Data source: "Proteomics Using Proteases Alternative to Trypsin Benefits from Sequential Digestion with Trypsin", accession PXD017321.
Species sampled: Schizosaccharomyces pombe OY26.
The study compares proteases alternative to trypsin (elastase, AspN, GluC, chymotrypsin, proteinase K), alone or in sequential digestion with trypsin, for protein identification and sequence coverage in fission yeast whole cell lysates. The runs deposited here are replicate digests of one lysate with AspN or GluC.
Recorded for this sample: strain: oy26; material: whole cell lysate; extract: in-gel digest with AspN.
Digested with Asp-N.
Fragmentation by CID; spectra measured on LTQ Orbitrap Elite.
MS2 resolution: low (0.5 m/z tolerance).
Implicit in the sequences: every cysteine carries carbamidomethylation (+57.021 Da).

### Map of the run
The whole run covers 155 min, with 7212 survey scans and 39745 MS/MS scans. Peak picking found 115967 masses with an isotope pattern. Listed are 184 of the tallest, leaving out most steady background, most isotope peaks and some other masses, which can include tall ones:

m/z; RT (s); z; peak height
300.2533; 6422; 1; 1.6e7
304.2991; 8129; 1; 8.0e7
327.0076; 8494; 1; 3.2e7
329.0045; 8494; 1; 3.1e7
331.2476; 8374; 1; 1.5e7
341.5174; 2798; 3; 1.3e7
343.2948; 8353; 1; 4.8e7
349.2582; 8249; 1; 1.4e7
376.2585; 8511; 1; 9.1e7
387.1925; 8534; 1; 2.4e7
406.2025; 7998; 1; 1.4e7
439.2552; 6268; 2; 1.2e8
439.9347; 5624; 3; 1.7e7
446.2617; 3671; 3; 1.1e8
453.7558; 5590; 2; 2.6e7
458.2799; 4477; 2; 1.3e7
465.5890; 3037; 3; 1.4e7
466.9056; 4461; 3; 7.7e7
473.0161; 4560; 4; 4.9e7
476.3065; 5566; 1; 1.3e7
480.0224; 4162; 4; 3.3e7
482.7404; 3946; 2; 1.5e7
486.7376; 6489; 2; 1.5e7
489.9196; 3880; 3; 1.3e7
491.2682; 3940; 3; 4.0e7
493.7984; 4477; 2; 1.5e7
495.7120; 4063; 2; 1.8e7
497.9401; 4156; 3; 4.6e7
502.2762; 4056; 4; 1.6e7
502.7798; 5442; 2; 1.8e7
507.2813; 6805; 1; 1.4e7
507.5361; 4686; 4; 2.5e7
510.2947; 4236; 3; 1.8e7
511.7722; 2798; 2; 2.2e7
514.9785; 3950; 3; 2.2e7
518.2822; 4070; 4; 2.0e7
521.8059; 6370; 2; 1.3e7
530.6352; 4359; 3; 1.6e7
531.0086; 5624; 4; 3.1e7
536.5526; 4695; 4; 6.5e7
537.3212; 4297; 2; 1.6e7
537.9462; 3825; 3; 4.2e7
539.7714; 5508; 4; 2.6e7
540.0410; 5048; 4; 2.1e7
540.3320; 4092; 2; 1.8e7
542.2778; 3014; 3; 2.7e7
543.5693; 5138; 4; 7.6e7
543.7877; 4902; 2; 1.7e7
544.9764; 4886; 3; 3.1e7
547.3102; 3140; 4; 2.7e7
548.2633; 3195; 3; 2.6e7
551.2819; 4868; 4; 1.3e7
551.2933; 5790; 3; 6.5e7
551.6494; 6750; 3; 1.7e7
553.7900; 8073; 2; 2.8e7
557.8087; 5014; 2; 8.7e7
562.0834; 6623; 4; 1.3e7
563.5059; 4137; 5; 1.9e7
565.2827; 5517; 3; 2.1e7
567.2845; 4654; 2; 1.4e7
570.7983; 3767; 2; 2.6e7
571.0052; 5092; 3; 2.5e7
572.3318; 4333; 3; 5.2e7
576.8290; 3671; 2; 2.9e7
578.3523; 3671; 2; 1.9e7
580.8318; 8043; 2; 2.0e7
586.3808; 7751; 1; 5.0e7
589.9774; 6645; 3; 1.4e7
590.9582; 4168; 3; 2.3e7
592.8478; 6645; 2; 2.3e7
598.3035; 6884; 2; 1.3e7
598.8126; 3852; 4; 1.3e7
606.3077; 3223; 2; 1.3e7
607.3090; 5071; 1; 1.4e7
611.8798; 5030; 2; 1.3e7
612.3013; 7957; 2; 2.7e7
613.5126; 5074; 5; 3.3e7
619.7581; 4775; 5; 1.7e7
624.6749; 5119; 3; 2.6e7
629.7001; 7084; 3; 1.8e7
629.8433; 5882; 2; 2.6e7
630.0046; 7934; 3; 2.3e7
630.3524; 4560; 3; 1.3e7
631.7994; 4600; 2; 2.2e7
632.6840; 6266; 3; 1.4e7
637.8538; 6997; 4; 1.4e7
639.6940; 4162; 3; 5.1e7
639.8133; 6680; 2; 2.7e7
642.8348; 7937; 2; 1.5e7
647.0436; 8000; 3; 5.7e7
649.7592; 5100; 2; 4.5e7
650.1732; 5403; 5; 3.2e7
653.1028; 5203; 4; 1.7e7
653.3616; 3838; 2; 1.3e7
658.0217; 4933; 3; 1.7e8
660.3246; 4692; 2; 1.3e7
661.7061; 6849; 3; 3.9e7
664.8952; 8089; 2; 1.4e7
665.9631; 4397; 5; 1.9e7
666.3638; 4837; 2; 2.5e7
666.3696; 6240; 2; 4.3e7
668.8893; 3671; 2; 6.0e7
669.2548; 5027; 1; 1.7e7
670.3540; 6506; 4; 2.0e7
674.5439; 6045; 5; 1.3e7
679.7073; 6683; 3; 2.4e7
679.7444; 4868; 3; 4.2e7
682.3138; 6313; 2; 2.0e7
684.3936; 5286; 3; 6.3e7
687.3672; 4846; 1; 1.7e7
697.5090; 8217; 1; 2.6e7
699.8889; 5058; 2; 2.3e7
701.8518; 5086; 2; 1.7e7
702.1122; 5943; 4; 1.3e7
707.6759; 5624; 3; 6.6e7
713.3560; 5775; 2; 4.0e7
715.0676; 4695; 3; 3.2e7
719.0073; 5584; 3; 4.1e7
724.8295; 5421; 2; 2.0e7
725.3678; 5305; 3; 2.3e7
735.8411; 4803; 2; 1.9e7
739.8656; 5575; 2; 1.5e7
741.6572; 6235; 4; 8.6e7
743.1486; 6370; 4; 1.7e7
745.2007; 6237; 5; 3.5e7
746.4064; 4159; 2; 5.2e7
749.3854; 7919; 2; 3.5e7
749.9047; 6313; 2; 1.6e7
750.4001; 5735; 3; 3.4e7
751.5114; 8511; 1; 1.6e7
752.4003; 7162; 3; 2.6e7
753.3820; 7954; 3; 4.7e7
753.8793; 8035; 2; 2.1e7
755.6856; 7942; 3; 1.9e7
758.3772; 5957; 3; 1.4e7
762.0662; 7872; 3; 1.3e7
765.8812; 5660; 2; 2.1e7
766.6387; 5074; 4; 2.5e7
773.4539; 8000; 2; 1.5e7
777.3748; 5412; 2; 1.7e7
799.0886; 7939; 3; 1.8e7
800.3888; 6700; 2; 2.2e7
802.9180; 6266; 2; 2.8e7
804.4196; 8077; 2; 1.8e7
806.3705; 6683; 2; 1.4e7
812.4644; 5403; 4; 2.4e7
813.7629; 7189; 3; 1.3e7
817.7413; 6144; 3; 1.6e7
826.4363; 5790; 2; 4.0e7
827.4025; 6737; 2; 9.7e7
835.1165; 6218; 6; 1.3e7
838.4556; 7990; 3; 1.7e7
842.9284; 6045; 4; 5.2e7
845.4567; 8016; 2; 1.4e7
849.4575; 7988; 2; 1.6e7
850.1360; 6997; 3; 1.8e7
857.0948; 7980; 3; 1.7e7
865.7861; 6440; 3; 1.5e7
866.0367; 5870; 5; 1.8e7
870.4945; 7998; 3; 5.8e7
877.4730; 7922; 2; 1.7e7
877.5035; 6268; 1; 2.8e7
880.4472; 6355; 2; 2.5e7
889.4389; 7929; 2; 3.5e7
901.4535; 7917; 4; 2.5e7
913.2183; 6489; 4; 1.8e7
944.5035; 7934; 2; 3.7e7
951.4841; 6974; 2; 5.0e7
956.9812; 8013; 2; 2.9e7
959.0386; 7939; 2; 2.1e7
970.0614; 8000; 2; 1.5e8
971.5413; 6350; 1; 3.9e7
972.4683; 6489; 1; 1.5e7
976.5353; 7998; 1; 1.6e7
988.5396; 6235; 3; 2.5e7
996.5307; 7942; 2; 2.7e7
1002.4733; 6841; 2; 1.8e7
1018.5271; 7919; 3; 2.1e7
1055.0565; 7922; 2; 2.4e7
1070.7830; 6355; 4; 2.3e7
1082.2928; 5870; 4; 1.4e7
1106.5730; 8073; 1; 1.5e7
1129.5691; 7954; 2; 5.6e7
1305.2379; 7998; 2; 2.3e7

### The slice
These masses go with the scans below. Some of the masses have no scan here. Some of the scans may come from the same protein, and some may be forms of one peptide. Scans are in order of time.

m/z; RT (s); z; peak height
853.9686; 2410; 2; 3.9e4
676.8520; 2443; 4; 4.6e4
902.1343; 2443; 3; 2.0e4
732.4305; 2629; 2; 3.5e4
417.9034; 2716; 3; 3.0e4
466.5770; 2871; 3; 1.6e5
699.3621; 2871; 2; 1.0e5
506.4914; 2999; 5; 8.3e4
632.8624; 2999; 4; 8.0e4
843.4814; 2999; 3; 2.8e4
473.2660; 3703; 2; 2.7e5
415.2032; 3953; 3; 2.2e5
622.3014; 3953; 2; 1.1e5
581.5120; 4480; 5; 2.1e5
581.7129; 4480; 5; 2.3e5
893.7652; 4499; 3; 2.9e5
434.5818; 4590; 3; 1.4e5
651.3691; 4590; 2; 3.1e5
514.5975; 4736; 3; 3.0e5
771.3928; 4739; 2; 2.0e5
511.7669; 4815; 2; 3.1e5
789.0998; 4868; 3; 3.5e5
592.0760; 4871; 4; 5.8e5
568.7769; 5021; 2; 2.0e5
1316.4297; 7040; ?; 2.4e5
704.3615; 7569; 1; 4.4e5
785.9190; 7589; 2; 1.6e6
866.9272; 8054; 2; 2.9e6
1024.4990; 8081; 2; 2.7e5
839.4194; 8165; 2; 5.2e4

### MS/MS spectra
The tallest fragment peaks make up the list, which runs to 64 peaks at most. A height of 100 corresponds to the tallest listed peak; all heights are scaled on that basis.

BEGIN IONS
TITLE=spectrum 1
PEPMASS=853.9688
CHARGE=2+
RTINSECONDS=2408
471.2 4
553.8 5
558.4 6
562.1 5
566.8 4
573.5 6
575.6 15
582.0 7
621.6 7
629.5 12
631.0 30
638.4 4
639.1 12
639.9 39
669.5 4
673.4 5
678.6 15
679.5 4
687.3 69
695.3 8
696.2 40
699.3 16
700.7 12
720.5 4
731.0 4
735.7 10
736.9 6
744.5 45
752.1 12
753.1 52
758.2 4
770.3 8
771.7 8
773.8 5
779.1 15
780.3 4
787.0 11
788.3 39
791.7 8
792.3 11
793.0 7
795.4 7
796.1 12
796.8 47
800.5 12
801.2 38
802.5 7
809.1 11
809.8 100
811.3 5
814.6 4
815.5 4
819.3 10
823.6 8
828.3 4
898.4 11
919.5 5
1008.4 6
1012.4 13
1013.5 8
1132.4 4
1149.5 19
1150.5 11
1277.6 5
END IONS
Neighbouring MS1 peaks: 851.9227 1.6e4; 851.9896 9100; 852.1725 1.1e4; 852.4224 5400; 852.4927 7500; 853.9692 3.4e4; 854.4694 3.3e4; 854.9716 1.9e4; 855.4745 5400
Fragment assignments: 558.4 is y5, 695.3 is y6, 1008.4 is y9, 796.8 is y14(2+), 471.2 is b4, 699.3 is b6, 770.3 is b7, 898.4 is b8, 1012.4 is b9, 1149.5 is b10, 1277.6 is b11, 753.1 is b13(2+), 792.3 is y7-NH3, 919.5 is y8-H2O, 1132.4 is b10-NH3, 1013.5 is b9 isotope, 1150.5 is b10 isotope
Peptide: DKARVEAQNHKLNLA, almost certain, 99%

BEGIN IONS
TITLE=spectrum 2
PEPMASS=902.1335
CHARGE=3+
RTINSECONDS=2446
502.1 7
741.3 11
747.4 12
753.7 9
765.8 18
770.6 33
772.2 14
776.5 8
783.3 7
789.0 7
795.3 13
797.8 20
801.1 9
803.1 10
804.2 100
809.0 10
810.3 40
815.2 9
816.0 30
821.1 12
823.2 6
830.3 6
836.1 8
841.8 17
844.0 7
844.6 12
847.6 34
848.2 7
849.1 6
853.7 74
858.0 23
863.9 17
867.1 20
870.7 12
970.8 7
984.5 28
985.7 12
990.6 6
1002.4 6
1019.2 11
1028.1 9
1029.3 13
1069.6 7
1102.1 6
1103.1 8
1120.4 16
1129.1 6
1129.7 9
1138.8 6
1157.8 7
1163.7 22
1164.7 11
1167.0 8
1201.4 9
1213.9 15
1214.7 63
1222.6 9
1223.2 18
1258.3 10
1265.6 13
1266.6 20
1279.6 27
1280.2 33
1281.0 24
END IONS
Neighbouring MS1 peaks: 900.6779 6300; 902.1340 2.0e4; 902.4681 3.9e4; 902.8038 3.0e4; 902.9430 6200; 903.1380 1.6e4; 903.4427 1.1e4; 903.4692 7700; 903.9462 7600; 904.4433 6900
Fragment assignments: 990.6 is y10, 789.0 is y16(2+), 1002.4 is y20(2+), 1102.1 is y22(2+), 1167.0 is y23(2+), 821.1 is y24(3+), 502.1 is b4, 858.0 is b16(2+), 984.5 is b19(2+), 1028.1 is b20(2+), 1129.1 is b22(2+), 1223.2 is b24(2+), 816.0 is b24(3+), 1279.6 is b25(2+), 844.0 is y17-H2O(2+), 1157.8 is y23-H2O(2+), 1019.2 is b20-H2O(2+), 1069.6 is b21-H2O(2+), 1163.7 is b23-H2O(2+)
Peptide: DEKEAEAARKKSGRSAPGVSTTSTIQ, highly likely, 90%

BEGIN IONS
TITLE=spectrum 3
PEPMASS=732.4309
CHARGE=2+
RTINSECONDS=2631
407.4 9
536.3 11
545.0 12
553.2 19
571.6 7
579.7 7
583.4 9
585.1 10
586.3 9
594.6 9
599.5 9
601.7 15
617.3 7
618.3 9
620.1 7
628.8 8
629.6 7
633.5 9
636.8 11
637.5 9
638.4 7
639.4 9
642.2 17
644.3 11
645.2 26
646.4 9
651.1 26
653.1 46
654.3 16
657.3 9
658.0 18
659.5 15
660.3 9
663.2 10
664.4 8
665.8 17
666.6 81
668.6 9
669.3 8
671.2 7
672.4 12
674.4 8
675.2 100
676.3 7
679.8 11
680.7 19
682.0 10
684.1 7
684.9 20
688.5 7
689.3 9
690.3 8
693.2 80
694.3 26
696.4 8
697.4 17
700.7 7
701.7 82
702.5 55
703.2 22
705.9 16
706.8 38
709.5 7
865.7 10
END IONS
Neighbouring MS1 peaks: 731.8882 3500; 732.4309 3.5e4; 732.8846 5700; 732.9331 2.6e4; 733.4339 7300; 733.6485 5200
Fragment assignments: 553.2 is y5, 709.5 is y6, 675.2 is y11(2+), 599.5 is b5
Peptide: DLLTRRRGHVLQ, almost certain, 99%

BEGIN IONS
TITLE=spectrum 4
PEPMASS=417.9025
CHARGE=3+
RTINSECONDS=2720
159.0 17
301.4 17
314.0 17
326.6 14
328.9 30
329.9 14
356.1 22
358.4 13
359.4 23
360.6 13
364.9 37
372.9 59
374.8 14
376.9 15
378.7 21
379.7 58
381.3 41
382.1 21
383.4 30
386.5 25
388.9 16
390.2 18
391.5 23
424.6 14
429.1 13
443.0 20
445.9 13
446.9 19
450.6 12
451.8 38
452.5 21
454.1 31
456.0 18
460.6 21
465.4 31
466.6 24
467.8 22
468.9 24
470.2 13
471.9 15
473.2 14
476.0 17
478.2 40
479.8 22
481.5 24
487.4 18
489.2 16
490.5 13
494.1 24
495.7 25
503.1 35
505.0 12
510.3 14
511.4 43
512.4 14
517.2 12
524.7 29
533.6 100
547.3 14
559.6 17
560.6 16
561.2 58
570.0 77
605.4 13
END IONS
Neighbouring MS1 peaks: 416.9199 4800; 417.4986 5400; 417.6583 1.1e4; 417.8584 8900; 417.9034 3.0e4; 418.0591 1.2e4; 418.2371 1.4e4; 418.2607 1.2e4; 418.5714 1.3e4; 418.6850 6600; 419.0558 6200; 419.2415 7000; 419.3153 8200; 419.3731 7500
Fragment assignments: 383.4 is y6(2+), 451.8 is y7(2+), 533.6 is y8(2+), 379.7 is y9(3+), 364.9 is b6(2+), 511.4 is b8(2+), 561.2 is b9(2+)
Peptide: DAYHKLRHVI, almost certain, 98%

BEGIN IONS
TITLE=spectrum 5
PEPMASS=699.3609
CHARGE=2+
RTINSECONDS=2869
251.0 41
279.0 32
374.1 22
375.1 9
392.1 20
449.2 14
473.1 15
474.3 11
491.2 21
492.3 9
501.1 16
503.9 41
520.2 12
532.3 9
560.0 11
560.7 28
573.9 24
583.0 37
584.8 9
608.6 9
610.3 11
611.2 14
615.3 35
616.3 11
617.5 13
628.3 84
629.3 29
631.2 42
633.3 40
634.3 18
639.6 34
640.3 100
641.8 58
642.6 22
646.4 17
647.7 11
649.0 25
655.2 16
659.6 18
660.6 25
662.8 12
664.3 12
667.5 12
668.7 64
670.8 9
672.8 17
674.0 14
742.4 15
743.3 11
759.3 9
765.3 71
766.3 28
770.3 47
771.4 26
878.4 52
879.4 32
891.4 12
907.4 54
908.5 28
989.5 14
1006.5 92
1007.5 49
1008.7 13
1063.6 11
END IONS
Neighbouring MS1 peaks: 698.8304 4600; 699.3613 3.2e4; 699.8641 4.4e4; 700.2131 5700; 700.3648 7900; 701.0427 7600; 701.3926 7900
Fragment assignments: 491.2 is y5, 628.3 is y6, 765.3 is y7, 878.4 is y8, 1006.5 is y9, 641.8 is y11(2+), 279.0 is b2, 520.2 is b4, 633.3 is b5, 770.3 is b6, 907.4 is b7, 1063.6 is b9, 583.0 is b10(2+), 473.1 is y5-H2O, 611.2 is y6-NH3, 615.3 is b5-H2O, 251.0 is a2, 742.4 is a6, 374.1 is b3-H2O or y4-H2O, 392.1 is y4 or b3, 503.9 is y9(2+) or b8(2+), 989.5 is b8-NH3 or y9-NH3, 629.3 is y6 isotope, 634.3 is b5 isotope, 766.3 is y7 isotope, 771.4 is b6 isotope, 879.4 is y8 isotope, 908.5 is b7 isotope, 1007.5 is y9 isotope
Peptide: DYIKLHHVGTNT, almost certain, 99%

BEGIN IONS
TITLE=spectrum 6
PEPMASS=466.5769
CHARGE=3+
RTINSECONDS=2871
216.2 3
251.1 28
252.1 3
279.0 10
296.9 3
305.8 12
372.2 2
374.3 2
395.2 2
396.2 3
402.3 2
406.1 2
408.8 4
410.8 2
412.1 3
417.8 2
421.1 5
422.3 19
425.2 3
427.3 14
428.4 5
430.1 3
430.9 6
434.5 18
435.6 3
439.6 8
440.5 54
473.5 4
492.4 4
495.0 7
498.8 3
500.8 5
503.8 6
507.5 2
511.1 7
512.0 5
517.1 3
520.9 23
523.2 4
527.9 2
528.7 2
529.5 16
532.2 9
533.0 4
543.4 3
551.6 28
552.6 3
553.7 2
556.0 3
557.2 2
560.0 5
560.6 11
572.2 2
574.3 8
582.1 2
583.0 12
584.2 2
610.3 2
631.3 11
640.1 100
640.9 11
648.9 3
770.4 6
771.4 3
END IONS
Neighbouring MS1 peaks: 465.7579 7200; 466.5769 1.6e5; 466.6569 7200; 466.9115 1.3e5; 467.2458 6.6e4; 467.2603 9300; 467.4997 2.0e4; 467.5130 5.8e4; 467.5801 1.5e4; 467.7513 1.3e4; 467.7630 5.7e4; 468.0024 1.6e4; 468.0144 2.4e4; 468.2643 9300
The same neutral mass as scan 5, at another charge and at about the same time. Shared peaks include scan 5's b2, b6 and b10(2+).
Fragment assignments: 560.6 is y10(2+), 279.0 is b2, 770.4 is b6, 532.2 is b9(2+), 583.0 is b10(2+), 640.1 is b11(2+), 305.8 is y6-H2O(2+), 251.1 is a2, 631.3 is b11-H2O(2+) or b11-NH3(2+), 771.4 is b6 isotope
Peptide: DYIKLHHVGTNT, almost certain, 99%

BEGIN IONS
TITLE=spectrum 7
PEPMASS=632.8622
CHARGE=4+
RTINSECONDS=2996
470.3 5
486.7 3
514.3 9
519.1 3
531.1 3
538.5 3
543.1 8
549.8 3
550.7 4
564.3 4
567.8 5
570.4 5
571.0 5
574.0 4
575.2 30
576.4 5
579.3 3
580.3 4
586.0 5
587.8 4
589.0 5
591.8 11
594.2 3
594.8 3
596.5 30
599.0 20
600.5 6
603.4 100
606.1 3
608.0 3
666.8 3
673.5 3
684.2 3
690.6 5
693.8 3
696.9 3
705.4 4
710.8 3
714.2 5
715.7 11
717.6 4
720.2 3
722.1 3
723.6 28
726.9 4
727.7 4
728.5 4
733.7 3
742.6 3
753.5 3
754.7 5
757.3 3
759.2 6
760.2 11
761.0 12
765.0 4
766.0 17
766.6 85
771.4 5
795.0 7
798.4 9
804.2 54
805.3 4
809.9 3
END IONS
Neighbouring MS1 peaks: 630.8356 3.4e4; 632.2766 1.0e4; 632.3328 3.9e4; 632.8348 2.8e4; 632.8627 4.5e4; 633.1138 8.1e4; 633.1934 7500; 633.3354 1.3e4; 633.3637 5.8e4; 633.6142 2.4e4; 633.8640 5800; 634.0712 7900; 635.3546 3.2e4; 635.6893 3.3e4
Fragment assignments: 715.7 is y13(2+), 766.6 is b21(3+), 804.2 is b22(3+)
Peptide: [Acetyl]-ASKSEKAVKKAQKLSKEPSVELT, highly likely, 85%; else ERSNLKRLHIVGRRNIFSVSF, less likely, 5%

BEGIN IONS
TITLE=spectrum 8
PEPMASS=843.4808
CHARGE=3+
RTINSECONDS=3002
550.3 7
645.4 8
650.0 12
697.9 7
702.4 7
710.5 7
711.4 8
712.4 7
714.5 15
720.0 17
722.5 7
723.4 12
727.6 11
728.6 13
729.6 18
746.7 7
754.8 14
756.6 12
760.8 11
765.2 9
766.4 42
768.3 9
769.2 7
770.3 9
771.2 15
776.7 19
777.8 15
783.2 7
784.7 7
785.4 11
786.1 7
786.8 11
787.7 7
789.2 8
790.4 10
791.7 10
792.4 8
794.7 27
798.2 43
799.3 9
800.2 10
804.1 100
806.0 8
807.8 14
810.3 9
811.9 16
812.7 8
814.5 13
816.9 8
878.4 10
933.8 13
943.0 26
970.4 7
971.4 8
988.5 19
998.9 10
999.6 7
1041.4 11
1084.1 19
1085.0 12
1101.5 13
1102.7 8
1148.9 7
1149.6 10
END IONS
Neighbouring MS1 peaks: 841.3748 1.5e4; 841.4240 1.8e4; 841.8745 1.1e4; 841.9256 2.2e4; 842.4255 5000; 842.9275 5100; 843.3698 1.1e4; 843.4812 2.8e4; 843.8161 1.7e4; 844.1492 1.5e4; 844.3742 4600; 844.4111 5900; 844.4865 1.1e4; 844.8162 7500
Fragment assignments: 645.4 is y6, 550.3 is b10(2+), 650.0 is b12(2+), 878.4 is b16(2+), 1084.1 is b20(2+), 1148.9 is b21(2+), 766.4 is b21(3+), 804.1 is b22(3+)
Peptide: [Acetyl]-ASKSEKAVKKAQKLSKEPSVELT, highly likely, 90%

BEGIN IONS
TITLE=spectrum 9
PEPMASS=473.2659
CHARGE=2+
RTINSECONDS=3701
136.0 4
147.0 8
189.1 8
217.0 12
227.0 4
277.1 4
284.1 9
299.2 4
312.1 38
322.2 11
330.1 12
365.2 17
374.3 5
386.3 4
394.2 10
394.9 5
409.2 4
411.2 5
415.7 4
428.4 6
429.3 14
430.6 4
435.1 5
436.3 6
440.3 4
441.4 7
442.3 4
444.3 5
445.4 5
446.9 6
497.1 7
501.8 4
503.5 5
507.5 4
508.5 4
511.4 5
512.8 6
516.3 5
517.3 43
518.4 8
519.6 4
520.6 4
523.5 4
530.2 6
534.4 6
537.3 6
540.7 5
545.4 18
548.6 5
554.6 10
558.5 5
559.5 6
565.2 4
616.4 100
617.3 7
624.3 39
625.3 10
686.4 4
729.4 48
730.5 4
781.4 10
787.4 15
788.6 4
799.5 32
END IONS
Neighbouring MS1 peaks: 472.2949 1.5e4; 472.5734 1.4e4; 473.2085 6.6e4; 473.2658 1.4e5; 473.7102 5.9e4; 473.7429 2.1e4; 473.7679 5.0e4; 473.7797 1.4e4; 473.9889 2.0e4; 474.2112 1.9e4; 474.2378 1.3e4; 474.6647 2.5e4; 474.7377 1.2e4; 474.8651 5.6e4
Fragment assignments: 147.0 is y1, 517.3 is y4, 616.4 is y5, 729.4 is y6, 365.2 is y6(2+), 217.0 is b2, 330.1 is b3, 429.3 is b4, 686.4 is b6, 799.5 is b7, 312.1 is b3-H2O, 411.2 is b4-H2O, 781.4 is b7-H2O, 189.1 is a2, 518.4 is y4 isotope, 617.3 is y5 isotope, 730.5 is y6 isotope
Peptide: DTIVKEIQ, almost certain, 98%

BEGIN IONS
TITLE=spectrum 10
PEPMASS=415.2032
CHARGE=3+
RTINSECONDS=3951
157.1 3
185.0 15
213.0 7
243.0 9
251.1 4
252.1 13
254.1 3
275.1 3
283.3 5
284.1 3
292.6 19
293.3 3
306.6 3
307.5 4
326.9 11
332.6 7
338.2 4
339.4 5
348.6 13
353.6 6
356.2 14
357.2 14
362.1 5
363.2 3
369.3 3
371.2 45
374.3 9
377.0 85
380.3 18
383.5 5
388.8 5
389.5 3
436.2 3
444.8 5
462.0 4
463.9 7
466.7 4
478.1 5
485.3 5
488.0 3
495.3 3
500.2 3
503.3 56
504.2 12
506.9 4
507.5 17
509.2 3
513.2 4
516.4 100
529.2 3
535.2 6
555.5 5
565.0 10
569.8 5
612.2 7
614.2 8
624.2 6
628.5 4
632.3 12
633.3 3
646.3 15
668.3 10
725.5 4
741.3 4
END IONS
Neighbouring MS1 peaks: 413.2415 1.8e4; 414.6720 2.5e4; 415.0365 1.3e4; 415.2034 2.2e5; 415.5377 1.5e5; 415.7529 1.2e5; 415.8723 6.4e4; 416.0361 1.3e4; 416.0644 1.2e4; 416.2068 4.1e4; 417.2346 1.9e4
Fragment assignments: 243.0 is y2, 356.2 is y3, 503.3 is y4, 632.3 is y5, 516.4 is y9(2+), 565.0 is y10(2+), 377.0 is y10(3+), 213.0 is b2, 513.2 is b5, 612.2 is b6, 306.6 is b6(2+), 741.3 is b7, 371.2 is b7(2+), 338.2 is y3-H2O, 185.0 is a2, 252.1 is b3-H2O or y4(2+), 380.3 is b10(3+) or b4-H2O, 504.2 is y4 isotope, 633.3 is y5 isotope
Peptide: DPGKDVEFLHS, almost certain, 99%

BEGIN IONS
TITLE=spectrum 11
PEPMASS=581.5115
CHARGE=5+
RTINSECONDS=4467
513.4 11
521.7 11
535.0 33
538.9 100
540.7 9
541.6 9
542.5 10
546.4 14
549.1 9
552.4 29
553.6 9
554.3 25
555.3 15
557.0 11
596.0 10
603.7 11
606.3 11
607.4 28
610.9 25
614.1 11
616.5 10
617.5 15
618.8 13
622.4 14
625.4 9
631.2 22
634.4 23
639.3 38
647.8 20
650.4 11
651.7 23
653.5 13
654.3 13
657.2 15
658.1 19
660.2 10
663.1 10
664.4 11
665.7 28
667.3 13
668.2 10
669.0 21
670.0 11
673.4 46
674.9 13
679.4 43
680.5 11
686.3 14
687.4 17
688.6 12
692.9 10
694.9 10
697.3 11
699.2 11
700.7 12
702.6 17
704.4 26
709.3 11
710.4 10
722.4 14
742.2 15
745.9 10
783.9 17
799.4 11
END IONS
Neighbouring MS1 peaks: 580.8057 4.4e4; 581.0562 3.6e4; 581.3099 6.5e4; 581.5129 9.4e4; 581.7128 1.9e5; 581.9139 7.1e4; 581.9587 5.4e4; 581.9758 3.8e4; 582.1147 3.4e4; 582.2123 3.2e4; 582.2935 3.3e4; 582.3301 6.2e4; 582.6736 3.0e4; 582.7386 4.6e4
Fragment assignments: 686.3 is y6, 799.4 is y7, 552.4 is b5
Peptide: DVHLSKAALEKARQTLQSQLEDKSAH, highly likely, 90%

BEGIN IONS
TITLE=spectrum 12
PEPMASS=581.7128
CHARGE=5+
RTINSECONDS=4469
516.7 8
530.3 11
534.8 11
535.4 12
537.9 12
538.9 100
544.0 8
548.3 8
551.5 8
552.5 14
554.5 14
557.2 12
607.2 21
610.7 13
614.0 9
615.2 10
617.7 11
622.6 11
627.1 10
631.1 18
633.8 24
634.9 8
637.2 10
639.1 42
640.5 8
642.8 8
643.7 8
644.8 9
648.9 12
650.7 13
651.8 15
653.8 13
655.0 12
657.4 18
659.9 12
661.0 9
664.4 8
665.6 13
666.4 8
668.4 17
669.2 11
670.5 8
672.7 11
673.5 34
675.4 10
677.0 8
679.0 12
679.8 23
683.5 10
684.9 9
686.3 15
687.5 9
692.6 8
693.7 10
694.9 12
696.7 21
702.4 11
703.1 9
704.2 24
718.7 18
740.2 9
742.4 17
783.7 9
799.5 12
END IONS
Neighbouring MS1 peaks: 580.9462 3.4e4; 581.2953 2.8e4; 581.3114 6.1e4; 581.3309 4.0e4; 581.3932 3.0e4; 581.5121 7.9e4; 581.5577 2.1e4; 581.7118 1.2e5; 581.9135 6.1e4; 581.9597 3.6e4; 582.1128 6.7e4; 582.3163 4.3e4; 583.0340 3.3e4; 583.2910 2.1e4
Fragment assignments: 557.2 is y5, 686.3 is y6, 799.5 is y7
Peptide: DVHLSKAALEKARQTLQSQLEDKSAH picked at isotope +1, highly likely, 85%; else something unlisted, less likely, 15%

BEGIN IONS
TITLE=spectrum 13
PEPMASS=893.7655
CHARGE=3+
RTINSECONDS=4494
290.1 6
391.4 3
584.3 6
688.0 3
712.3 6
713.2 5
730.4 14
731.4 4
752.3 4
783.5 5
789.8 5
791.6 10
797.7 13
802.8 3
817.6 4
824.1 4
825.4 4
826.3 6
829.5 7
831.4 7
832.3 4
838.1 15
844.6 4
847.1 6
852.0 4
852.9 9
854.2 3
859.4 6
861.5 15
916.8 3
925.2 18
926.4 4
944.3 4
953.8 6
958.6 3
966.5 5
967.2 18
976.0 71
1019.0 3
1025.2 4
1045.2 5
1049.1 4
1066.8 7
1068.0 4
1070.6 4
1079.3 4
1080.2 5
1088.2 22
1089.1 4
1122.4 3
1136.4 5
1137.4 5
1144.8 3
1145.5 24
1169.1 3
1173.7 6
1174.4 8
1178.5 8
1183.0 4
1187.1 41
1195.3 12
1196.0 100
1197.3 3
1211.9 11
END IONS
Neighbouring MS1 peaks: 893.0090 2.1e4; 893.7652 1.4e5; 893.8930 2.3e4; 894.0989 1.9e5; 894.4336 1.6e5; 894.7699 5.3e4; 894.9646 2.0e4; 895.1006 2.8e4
Fragment assignments: 290.1 is y3, 391.4 is y4, 730.4 is y7, 831.4 is y8, 1183.0 is y22(2+), 1211.9 is y23(2+), 584.3 is b6, 859.4 is b8, 688.0 is b12(2+), 825.4 is b15(2+), 925.2 is b17(2+), 976.0 is b18(2+), 1088.2 is b20(2+), 1145.5 is b21(2+), 1196.0 is b22(2+), 797.7 is b22(3+), 712.3 is y7-H2O, 838.1 is y16-H2O(2+), 791.6 is b22-H2O(3+), 1187.1 is b22-H2O(2+) or b22-NH3(2+), 832.3 is y8 isotope
Peptide: [Acetyl]-SKGPGDFKKSWNGFAAQTPQNTPSS, almost certain, 99%

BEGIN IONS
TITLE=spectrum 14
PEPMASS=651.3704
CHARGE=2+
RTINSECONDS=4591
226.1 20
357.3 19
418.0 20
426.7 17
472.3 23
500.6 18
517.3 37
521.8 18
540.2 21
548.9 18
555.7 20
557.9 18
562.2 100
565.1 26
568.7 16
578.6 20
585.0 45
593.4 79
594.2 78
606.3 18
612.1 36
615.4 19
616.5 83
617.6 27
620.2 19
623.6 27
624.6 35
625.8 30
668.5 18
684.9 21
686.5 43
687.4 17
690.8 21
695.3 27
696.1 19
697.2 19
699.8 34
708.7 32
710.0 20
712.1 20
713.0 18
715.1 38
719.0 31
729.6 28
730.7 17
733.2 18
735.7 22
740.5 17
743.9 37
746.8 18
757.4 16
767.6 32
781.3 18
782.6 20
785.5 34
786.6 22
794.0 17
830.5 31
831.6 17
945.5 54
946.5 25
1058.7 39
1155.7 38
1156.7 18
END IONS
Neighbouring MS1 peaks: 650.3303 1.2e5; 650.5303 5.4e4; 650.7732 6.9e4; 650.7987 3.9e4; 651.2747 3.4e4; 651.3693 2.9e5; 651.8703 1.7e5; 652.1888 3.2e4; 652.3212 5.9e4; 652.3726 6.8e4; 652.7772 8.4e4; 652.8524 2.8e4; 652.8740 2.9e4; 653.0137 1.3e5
Relative to scan 9, the neutral mass is about 356.21 Da heavier. The peaks in common include that scan's y4, y5 and y6. Moved by the same mass: scan 9's b3 to 686.5 (b6 here), b4 to 785.5 (b7 here), b7 to 1155.7 (b10 here).
Fragment assignments: 517.3 is y4, 616.5 is y5, 729.6 is y6, 830.5 is y7, 945.5 is y8, 1058.7 is y9, 357.3 is b3, 472.3 is b4, 686.5 is b6, 785.5 is b7, 1155.7 is b10, 226.1 is b2-H2O, 668.5 is b6-H2O, 617.6 is y5 isotope, 687.4 is b6 isotope, 730.7 is y6 isotope, 786.6 is b7 isotope, 831.6 is y7 isotope, 946.5 is y8 isotope, 1156.7 is b10 isotope
Peptide: DKIDTIVKEIQ, almost certain, 99%

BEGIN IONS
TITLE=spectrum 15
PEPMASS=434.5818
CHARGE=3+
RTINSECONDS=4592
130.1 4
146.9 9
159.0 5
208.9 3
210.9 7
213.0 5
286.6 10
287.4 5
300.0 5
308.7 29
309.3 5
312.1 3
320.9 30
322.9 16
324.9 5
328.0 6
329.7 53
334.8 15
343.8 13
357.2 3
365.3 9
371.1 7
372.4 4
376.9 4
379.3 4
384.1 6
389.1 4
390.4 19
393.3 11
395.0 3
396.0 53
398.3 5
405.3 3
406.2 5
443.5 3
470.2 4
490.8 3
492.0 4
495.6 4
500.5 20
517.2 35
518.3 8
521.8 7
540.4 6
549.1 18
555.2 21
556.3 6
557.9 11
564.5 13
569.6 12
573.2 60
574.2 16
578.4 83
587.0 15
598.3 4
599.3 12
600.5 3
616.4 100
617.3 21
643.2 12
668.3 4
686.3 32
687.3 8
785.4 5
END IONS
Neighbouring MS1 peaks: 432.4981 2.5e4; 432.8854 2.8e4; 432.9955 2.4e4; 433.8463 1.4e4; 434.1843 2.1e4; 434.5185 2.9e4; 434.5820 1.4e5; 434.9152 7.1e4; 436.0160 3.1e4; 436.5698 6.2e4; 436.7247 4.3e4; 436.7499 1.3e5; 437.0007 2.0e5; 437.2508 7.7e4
Same neutral mass as scan 14, in a different charge state and at about the same time. Shared peaks include that scan's b3, b6, b7, y4 and y5.
Fragment assignments: 146.9 is y1, 389.1 is y3, 517.2 is y4, 616.4 is y5, 308.7 is y5(2+), 365.3 is y6(2+), 357.2 is b3, 573.2 is b5, 686.3 is b6, 343.8 is b6(2+), 785.4 is b7, 393.3 is b7(2+), 578.4 is b10(2+), 371.1 is y3-H2O, 599.3 is y5-NH3, 555.2 is b5-H2O, 668.3 is b6-H2O, 334.8 is b6-H2O(2+), 569.6 is b10-H2O(2+), 518.3 is y4 isotope, 556.3 is b5-H2O isotope, 574.2 is b5 isotope, 600.5 is y5-NH3 isotope, 617.3 is y5 isotope, 687.3 is b6 isotope
Peptide: DKIDTIVKEIQ, almost certain, 99%

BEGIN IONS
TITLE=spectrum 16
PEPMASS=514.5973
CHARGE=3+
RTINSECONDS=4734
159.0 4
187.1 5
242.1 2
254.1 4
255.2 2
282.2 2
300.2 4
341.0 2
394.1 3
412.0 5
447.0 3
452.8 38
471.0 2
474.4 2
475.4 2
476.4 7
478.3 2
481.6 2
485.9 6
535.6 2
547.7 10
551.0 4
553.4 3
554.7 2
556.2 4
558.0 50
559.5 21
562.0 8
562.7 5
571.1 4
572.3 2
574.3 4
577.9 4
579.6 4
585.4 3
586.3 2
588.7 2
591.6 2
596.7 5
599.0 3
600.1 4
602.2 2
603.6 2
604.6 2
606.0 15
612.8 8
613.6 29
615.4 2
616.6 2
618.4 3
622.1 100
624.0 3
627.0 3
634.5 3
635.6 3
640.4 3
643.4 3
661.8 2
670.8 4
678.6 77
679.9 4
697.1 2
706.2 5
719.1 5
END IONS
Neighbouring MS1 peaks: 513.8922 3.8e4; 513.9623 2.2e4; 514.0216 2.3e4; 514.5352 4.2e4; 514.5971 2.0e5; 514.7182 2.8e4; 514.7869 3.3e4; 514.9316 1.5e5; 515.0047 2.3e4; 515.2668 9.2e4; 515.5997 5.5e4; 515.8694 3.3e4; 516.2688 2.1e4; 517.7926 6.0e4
Fragment assignments: 558.0 is y8(2+), 622.1 is y9(2+), 678.6 is y10(2+), 452.8 is y10(3+), 187.1 is b2, 300.2 is b3, 159.0 is a2
Peptide: DAIQYEFRQKML, almost certain, 99%

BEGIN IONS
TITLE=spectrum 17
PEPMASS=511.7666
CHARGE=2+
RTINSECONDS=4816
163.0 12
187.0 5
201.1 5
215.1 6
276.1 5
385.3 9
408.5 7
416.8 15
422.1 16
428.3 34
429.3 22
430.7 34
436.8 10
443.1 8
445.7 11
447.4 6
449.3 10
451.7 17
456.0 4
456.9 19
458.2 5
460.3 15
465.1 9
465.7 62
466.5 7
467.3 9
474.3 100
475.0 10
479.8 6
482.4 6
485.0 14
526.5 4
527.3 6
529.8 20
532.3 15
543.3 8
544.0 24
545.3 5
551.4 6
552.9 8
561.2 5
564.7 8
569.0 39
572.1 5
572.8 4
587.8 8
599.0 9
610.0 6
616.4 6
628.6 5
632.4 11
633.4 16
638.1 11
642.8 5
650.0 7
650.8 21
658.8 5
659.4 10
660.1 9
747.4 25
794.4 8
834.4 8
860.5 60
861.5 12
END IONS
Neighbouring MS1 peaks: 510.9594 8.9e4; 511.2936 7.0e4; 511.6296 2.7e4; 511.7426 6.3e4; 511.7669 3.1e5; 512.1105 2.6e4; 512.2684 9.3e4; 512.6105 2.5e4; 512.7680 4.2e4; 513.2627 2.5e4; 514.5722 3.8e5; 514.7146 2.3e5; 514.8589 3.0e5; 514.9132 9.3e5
Fragment assignments: 163.0 is y2, 276.1 is y3, 794.4 is y7, 385.3 is b3, 532.3 is b4, 633.4 is b5, 747.4 is b6, 860.5 is b7, 430.7 is b7(2+), 474.3 is b8(2+), 616.4 is b5-NH3, 201.1 is a2, 861.5 is b7 isotope
Peptide: DIRFTNLSG, almost certain, 99%

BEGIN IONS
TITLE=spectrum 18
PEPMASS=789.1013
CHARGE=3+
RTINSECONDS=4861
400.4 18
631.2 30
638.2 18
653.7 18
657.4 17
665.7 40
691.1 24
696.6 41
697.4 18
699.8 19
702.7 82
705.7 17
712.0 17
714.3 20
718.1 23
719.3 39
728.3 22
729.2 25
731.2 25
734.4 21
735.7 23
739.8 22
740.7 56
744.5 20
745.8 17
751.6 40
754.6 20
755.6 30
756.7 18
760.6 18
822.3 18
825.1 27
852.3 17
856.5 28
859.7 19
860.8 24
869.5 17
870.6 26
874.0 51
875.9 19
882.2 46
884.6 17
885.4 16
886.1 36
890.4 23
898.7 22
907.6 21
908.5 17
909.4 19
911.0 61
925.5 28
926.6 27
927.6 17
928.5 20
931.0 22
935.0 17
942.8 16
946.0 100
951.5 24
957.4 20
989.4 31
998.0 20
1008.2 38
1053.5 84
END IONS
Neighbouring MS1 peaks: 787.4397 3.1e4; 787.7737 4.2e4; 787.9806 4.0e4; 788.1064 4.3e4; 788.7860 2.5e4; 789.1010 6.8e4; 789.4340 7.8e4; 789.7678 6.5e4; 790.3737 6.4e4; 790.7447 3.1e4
Fragment assignments: 825.1 is b15(2+), 946.0 is b17(2+), 989.4 is b18(2+), 1053.5 is b19(2+), 702.7 is b19(3+), 907.6 is y16(2+) or a9
Peptide: DVHLSKAALEKARQTLQSQLE, highly likely, 90%

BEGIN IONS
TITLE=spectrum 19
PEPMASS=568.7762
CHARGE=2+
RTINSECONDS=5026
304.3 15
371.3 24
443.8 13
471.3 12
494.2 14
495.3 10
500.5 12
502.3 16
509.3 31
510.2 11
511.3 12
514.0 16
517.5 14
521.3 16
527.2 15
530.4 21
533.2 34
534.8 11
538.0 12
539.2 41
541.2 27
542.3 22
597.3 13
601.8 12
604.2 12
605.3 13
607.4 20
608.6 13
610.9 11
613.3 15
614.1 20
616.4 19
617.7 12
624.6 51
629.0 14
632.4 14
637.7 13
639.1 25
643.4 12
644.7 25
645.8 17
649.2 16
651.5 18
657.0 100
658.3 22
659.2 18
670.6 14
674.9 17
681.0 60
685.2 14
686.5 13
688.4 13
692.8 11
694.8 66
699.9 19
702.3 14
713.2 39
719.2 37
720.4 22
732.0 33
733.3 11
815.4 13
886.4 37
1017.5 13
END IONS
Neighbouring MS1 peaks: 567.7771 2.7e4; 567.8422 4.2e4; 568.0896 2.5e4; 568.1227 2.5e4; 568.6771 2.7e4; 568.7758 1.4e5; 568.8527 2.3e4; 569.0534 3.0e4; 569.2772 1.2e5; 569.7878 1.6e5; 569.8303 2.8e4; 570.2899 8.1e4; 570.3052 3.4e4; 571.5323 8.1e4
Fragment assignments: 607.4 is y5, 720.4 is y6, 530.4 is b5, 686.5 is b6, 815.4 is b7, 886.4 is b8, 1017.5 is b9, 509.3 is b9(2+)
Peptide: DGMLLREAMT, highly likely, 90%

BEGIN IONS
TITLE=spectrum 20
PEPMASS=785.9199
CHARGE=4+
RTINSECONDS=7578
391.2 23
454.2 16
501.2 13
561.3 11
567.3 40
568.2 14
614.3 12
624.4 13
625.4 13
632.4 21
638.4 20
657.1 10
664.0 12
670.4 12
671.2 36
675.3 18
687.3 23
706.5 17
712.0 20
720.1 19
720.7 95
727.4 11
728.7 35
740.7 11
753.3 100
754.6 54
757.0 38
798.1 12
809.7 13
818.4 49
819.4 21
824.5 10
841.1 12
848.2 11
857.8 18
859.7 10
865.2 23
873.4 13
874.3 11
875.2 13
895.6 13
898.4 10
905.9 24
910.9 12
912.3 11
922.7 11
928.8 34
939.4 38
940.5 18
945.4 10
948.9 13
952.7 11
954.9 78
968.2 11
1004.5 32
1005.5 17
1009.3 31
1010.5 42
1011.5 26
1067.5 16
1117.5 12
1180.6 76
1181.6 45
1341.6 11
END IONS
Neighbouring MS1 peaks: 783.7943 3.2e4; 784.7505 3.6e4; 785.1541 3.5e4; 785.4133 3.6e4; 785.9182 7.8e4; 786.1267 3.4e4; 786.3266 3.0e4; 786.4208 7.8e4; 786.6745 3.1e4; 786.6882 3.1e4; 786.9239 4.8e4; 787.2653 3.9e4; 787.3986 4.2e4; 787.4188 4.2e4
Fragment assignments: none made
Peptide: none found

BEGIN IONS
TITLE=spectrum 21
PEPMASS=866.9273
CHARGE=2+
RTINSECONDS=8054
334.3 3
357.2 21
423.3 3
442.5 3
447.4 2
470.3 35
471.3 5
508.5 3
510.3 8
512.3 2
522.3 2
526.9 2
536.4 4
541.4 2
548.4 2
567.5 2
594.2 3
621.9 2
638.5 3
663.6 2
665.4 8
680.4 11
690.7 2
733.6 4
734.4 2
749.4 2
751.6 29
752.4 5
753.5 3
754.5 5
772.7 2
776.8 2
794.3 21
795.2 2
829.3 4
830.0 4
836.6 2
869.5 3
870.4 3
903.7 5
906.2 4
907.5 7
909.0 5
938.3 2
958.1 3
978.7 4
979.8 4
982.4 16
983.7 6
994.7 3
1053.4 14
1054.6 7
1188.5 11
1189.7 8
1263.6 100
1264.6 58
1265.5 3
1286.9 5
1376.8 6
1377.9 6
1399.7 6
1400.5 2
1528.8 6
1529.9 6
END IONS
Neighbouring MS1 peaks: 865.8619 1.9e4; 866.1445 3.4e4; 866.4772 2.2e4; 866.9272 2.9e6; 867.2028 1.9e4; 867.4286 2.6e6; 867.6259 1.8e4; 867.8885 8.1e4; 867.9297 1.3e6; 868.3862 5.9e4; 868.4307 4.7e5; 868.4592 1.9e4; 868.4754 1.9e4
Fragment assignments: 334.3 is y3, 594.2 is y5, 869.5 is y7, 982.4 is y8, 1053.4 is y9, 1263.6 is y11, 1376.8 is y12, 357.2 is b3, 470.3 is b4, 680.4 is b6, 751.6 is b7, 1399.7 is b12, 1528.8 is b13, 836.6 is a8, 471.3 is b4 isotope, 752.4 is b7 isotope, 1054.6 is y9 isotope, 1264.6 is y11 isotope, 1377.9 is y12 isotope, 1400.5 is b12 isotope, 1529.9 is b13 isotope
Peptide: DQIIPLAIDCFLEEG, almost certain, 99%

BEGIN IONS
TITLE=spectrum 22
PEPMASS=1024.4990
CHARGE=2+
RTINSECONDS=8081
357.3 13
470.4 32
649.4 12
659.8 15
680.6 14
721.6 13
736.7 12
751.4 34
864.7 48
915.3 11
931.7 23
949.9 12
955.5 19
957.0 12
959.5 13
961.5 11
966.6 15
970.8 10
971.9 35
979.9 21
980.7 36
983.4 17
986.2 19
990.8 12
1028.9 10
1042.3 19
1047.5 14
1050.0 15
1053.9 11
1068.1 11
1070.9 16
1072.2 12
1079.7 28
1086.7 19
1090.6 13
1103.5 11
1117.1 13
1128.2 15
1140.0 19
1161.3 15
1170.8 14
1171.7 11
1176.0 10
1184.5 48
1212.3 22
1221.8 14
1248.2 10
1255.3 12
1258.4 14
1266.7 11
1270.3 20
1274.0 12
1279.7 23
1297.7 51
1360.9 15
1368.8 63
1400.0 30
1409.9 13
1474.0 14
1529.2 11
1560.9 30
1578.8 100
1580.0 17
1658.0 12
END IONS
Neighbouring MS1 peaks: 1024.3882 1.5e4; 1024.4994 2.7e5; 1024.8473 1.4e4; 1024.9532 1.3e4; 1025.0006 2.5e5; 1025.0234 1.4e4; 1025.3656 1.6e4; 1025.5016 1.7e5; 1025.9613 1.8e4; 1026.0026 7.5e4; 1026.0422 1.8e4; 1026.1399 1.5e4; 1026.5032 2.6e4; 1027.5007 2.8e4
Against scan 21, the neutral mass is about 315.14 Da heavier. The peaks in common include scan 21's b3, b4, b6, b7 and b12. Shifted by that mass: that scan's y3 to 649.4 (y6 here), y7 to 1184.5 (y10 here), y8 to 1297.7 (y11 here), y9 to 1368.8 (y12 here), y11 to 1578.8 (y14 here).
Fragment assignments: 649.4 is y6, 1184.5 is y10, 1297.7 is y11, 1368.8 is y12, 1578.8 is y14, 357.3 is b3, 470.4 is b4, 680.6 is b6, 751.4 is b7, 864.7 is b8, 1400.0 is b12, 1658.0 is b14, 1279.7 is y11-H2O, 1580.0 is y14 isotope
Peptide: DQIIPLAIDCFLEEGDLS, almost certain, 99%

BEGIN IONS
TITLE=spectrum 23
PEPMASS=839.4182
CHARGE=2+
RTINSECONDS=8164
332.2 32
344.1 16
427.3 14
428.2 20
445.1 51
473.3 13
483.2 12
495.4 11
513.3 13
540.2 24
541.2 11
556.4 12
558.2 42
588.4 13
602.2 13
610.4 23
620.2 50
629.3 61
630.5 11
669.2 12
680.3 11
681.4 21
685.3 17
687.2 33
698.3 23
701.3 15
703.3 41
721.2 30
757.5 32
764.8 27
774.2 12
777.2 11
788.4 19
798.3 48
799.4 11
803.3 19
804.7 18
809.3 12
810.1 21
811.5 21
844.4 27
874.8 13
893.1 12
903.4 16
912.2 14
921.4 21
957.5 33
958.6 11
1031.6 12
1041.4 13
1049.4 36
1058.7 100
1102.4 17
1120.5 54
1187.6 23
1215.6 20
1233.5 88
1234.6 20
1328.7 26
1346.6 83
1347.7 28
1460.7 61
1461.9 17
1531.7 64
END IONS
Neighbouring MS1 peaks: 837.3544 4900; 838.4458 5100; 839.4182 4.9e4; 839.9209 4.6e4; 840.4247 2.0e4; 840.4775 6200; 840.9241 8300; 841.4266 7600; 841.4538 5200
Fragment assignments: 332.2 is y3, 445.1 is y4, 558.2 is y5, 629.3 is y6, 757.5 is y7, 844.4 is y8, 957.5 is y9, 1058.7 is y10, 1187.6 is y11, 344.1 is b3, 620.2 is b5, 721.2 is b6, 921.4 is b8, 1049.4 is b9, 1120.5 is b10, 1233.5 is b11, 1346.6 is b12, 1460.7 is b13, 1531.7 is b14, 428.2 is y4-NH3, 540.2 is y5-H2O, 473.3 is b4-H2O, 602.2 is b5-H2O, 703.3 is b6-H2O, 903.4 is b8-H2O, 1102.4 is b10-H2O, 1215.6 is b11-H2O, 1328.7 is b12-H2O, 630.5 is y6 isotope, 958.6 is y9 isotope, 1234.6 is b11 isotope, 1347.7 is b12 isotope
Peptide: DDLFETISQALLNAQ, almost certain, 99%

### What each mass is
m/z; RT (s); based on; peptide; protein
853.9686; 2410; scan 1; DKARVEAQNHKLNLA; pre6
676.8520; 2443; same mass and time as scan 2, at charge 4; DEKEAEAARKKSGRSAPGVSTTSTIQ; pre6
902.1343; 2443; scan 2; DEKEAEAARKKSGRSAPGVSTTSTIQ; pre6
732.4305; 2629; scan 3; DLLTRRRGHVLQ; cwf10
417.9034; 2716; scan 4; DAYHKLRHVI; cwf10
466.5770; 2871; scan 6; DYIKLHHVGTNT; ogm4
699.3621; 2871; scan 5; DYIKLHHVGTNT; ogm4
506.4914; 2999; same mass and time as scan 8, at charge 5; [Acetyl]-ASKSEKAVKKAQKLSKEPSVELT; ogm4
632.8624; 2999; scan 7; [Acetyl]-ASKSEKAVKKAQKLSKEPSVELT; ogm4
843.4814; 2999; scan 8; [Acetyl]-ASKSEKAVKKAQKLSKEPSVELT; ogm4
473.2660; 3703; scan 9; DTIVKEIQ; pre6
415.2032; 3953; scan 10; DPGKDVEFLHS; pre6
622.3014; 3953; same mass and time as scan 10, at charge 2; DPGKDVEFLHS; pre6
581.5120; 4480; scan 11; DVHLSKAALEKARQTLQSQLEDKSAH; SPBC2D10.11c
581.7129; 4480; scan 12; DVHLSKAALEKARQTLQSQLEDKSAH picked at isotope +1; SPBC2D10.11c
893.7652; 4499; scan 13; [Acetyl]-SKGPGDFKKSWNGFAAQTPQNTPSS; SPBC2D10.11c
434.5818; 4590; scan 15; DKIDTIVKEIQ; pre6
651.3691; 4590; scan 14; DKIDTIVKEIQ; pre6
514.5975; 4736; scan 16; DAIQYEFRQKML; SPBC2D10.11c
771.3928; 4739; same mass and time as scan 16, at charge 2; DAIQYEFRQKML; SPBC2D10.11c
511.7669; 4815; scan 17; DIRFTNLSG; SPBC2D10.11c
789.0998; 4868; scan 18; DVHLSKAALEKARQTLQSQLE; SPBC2D10.11c
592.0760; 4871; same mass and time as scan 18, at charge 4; DVHLSKAALEKARQTLQSQLE; SPBC2D10.11c
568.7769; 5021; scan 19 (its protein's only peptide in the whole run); DGMLLREAMT; prp43 (rests on one peptide)
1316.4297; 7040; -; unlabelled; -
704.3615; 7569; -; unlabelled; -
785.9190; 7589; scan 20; unlabelled; -
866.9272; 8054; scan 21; DQIIPLAIDCFLEEG; SPBC2D10.11c
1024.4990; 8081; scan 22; DQIIPLAIDCFLEEGDLS; SPBC2D10.11c
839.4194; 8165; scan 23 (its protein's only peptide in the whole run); DDLFETISQALLNAQ; pup3 (rests on one peptide)

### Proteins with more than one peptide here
- Scans 1, 2, 9, 10, 14 and 15: 5 peptides of Probable proteasome subunit alpha type-4 (pre6, Q10329). These scans cover residues 86-100 and 212-259 of its 259 residues.
- Scans 3 and 4: 2 peptides of Pre-mRNA-splicing factor cwf10 (cwf10, O94316). These scans cover residues 285-294 and 862-873 of its 984 residues.
- Scans 5, 6, 7 and 8: 2 peptides of Dolichyl-phosphate-mannose--protein mannosyltransferase 4 (ogm4, O42933). These scans cover residues 2-24 and 415-426 of its 778 residues.
- Scans 11, 12, 13, 16, 17, 18, 21 and 22: 7 peptides of Putative nucleosome assembly protein C2D10.11C (SPBC2D10.11c, P78920). These scans cover residues 2-52, 106-117, 197-205 and 328-345 of its 379 residues.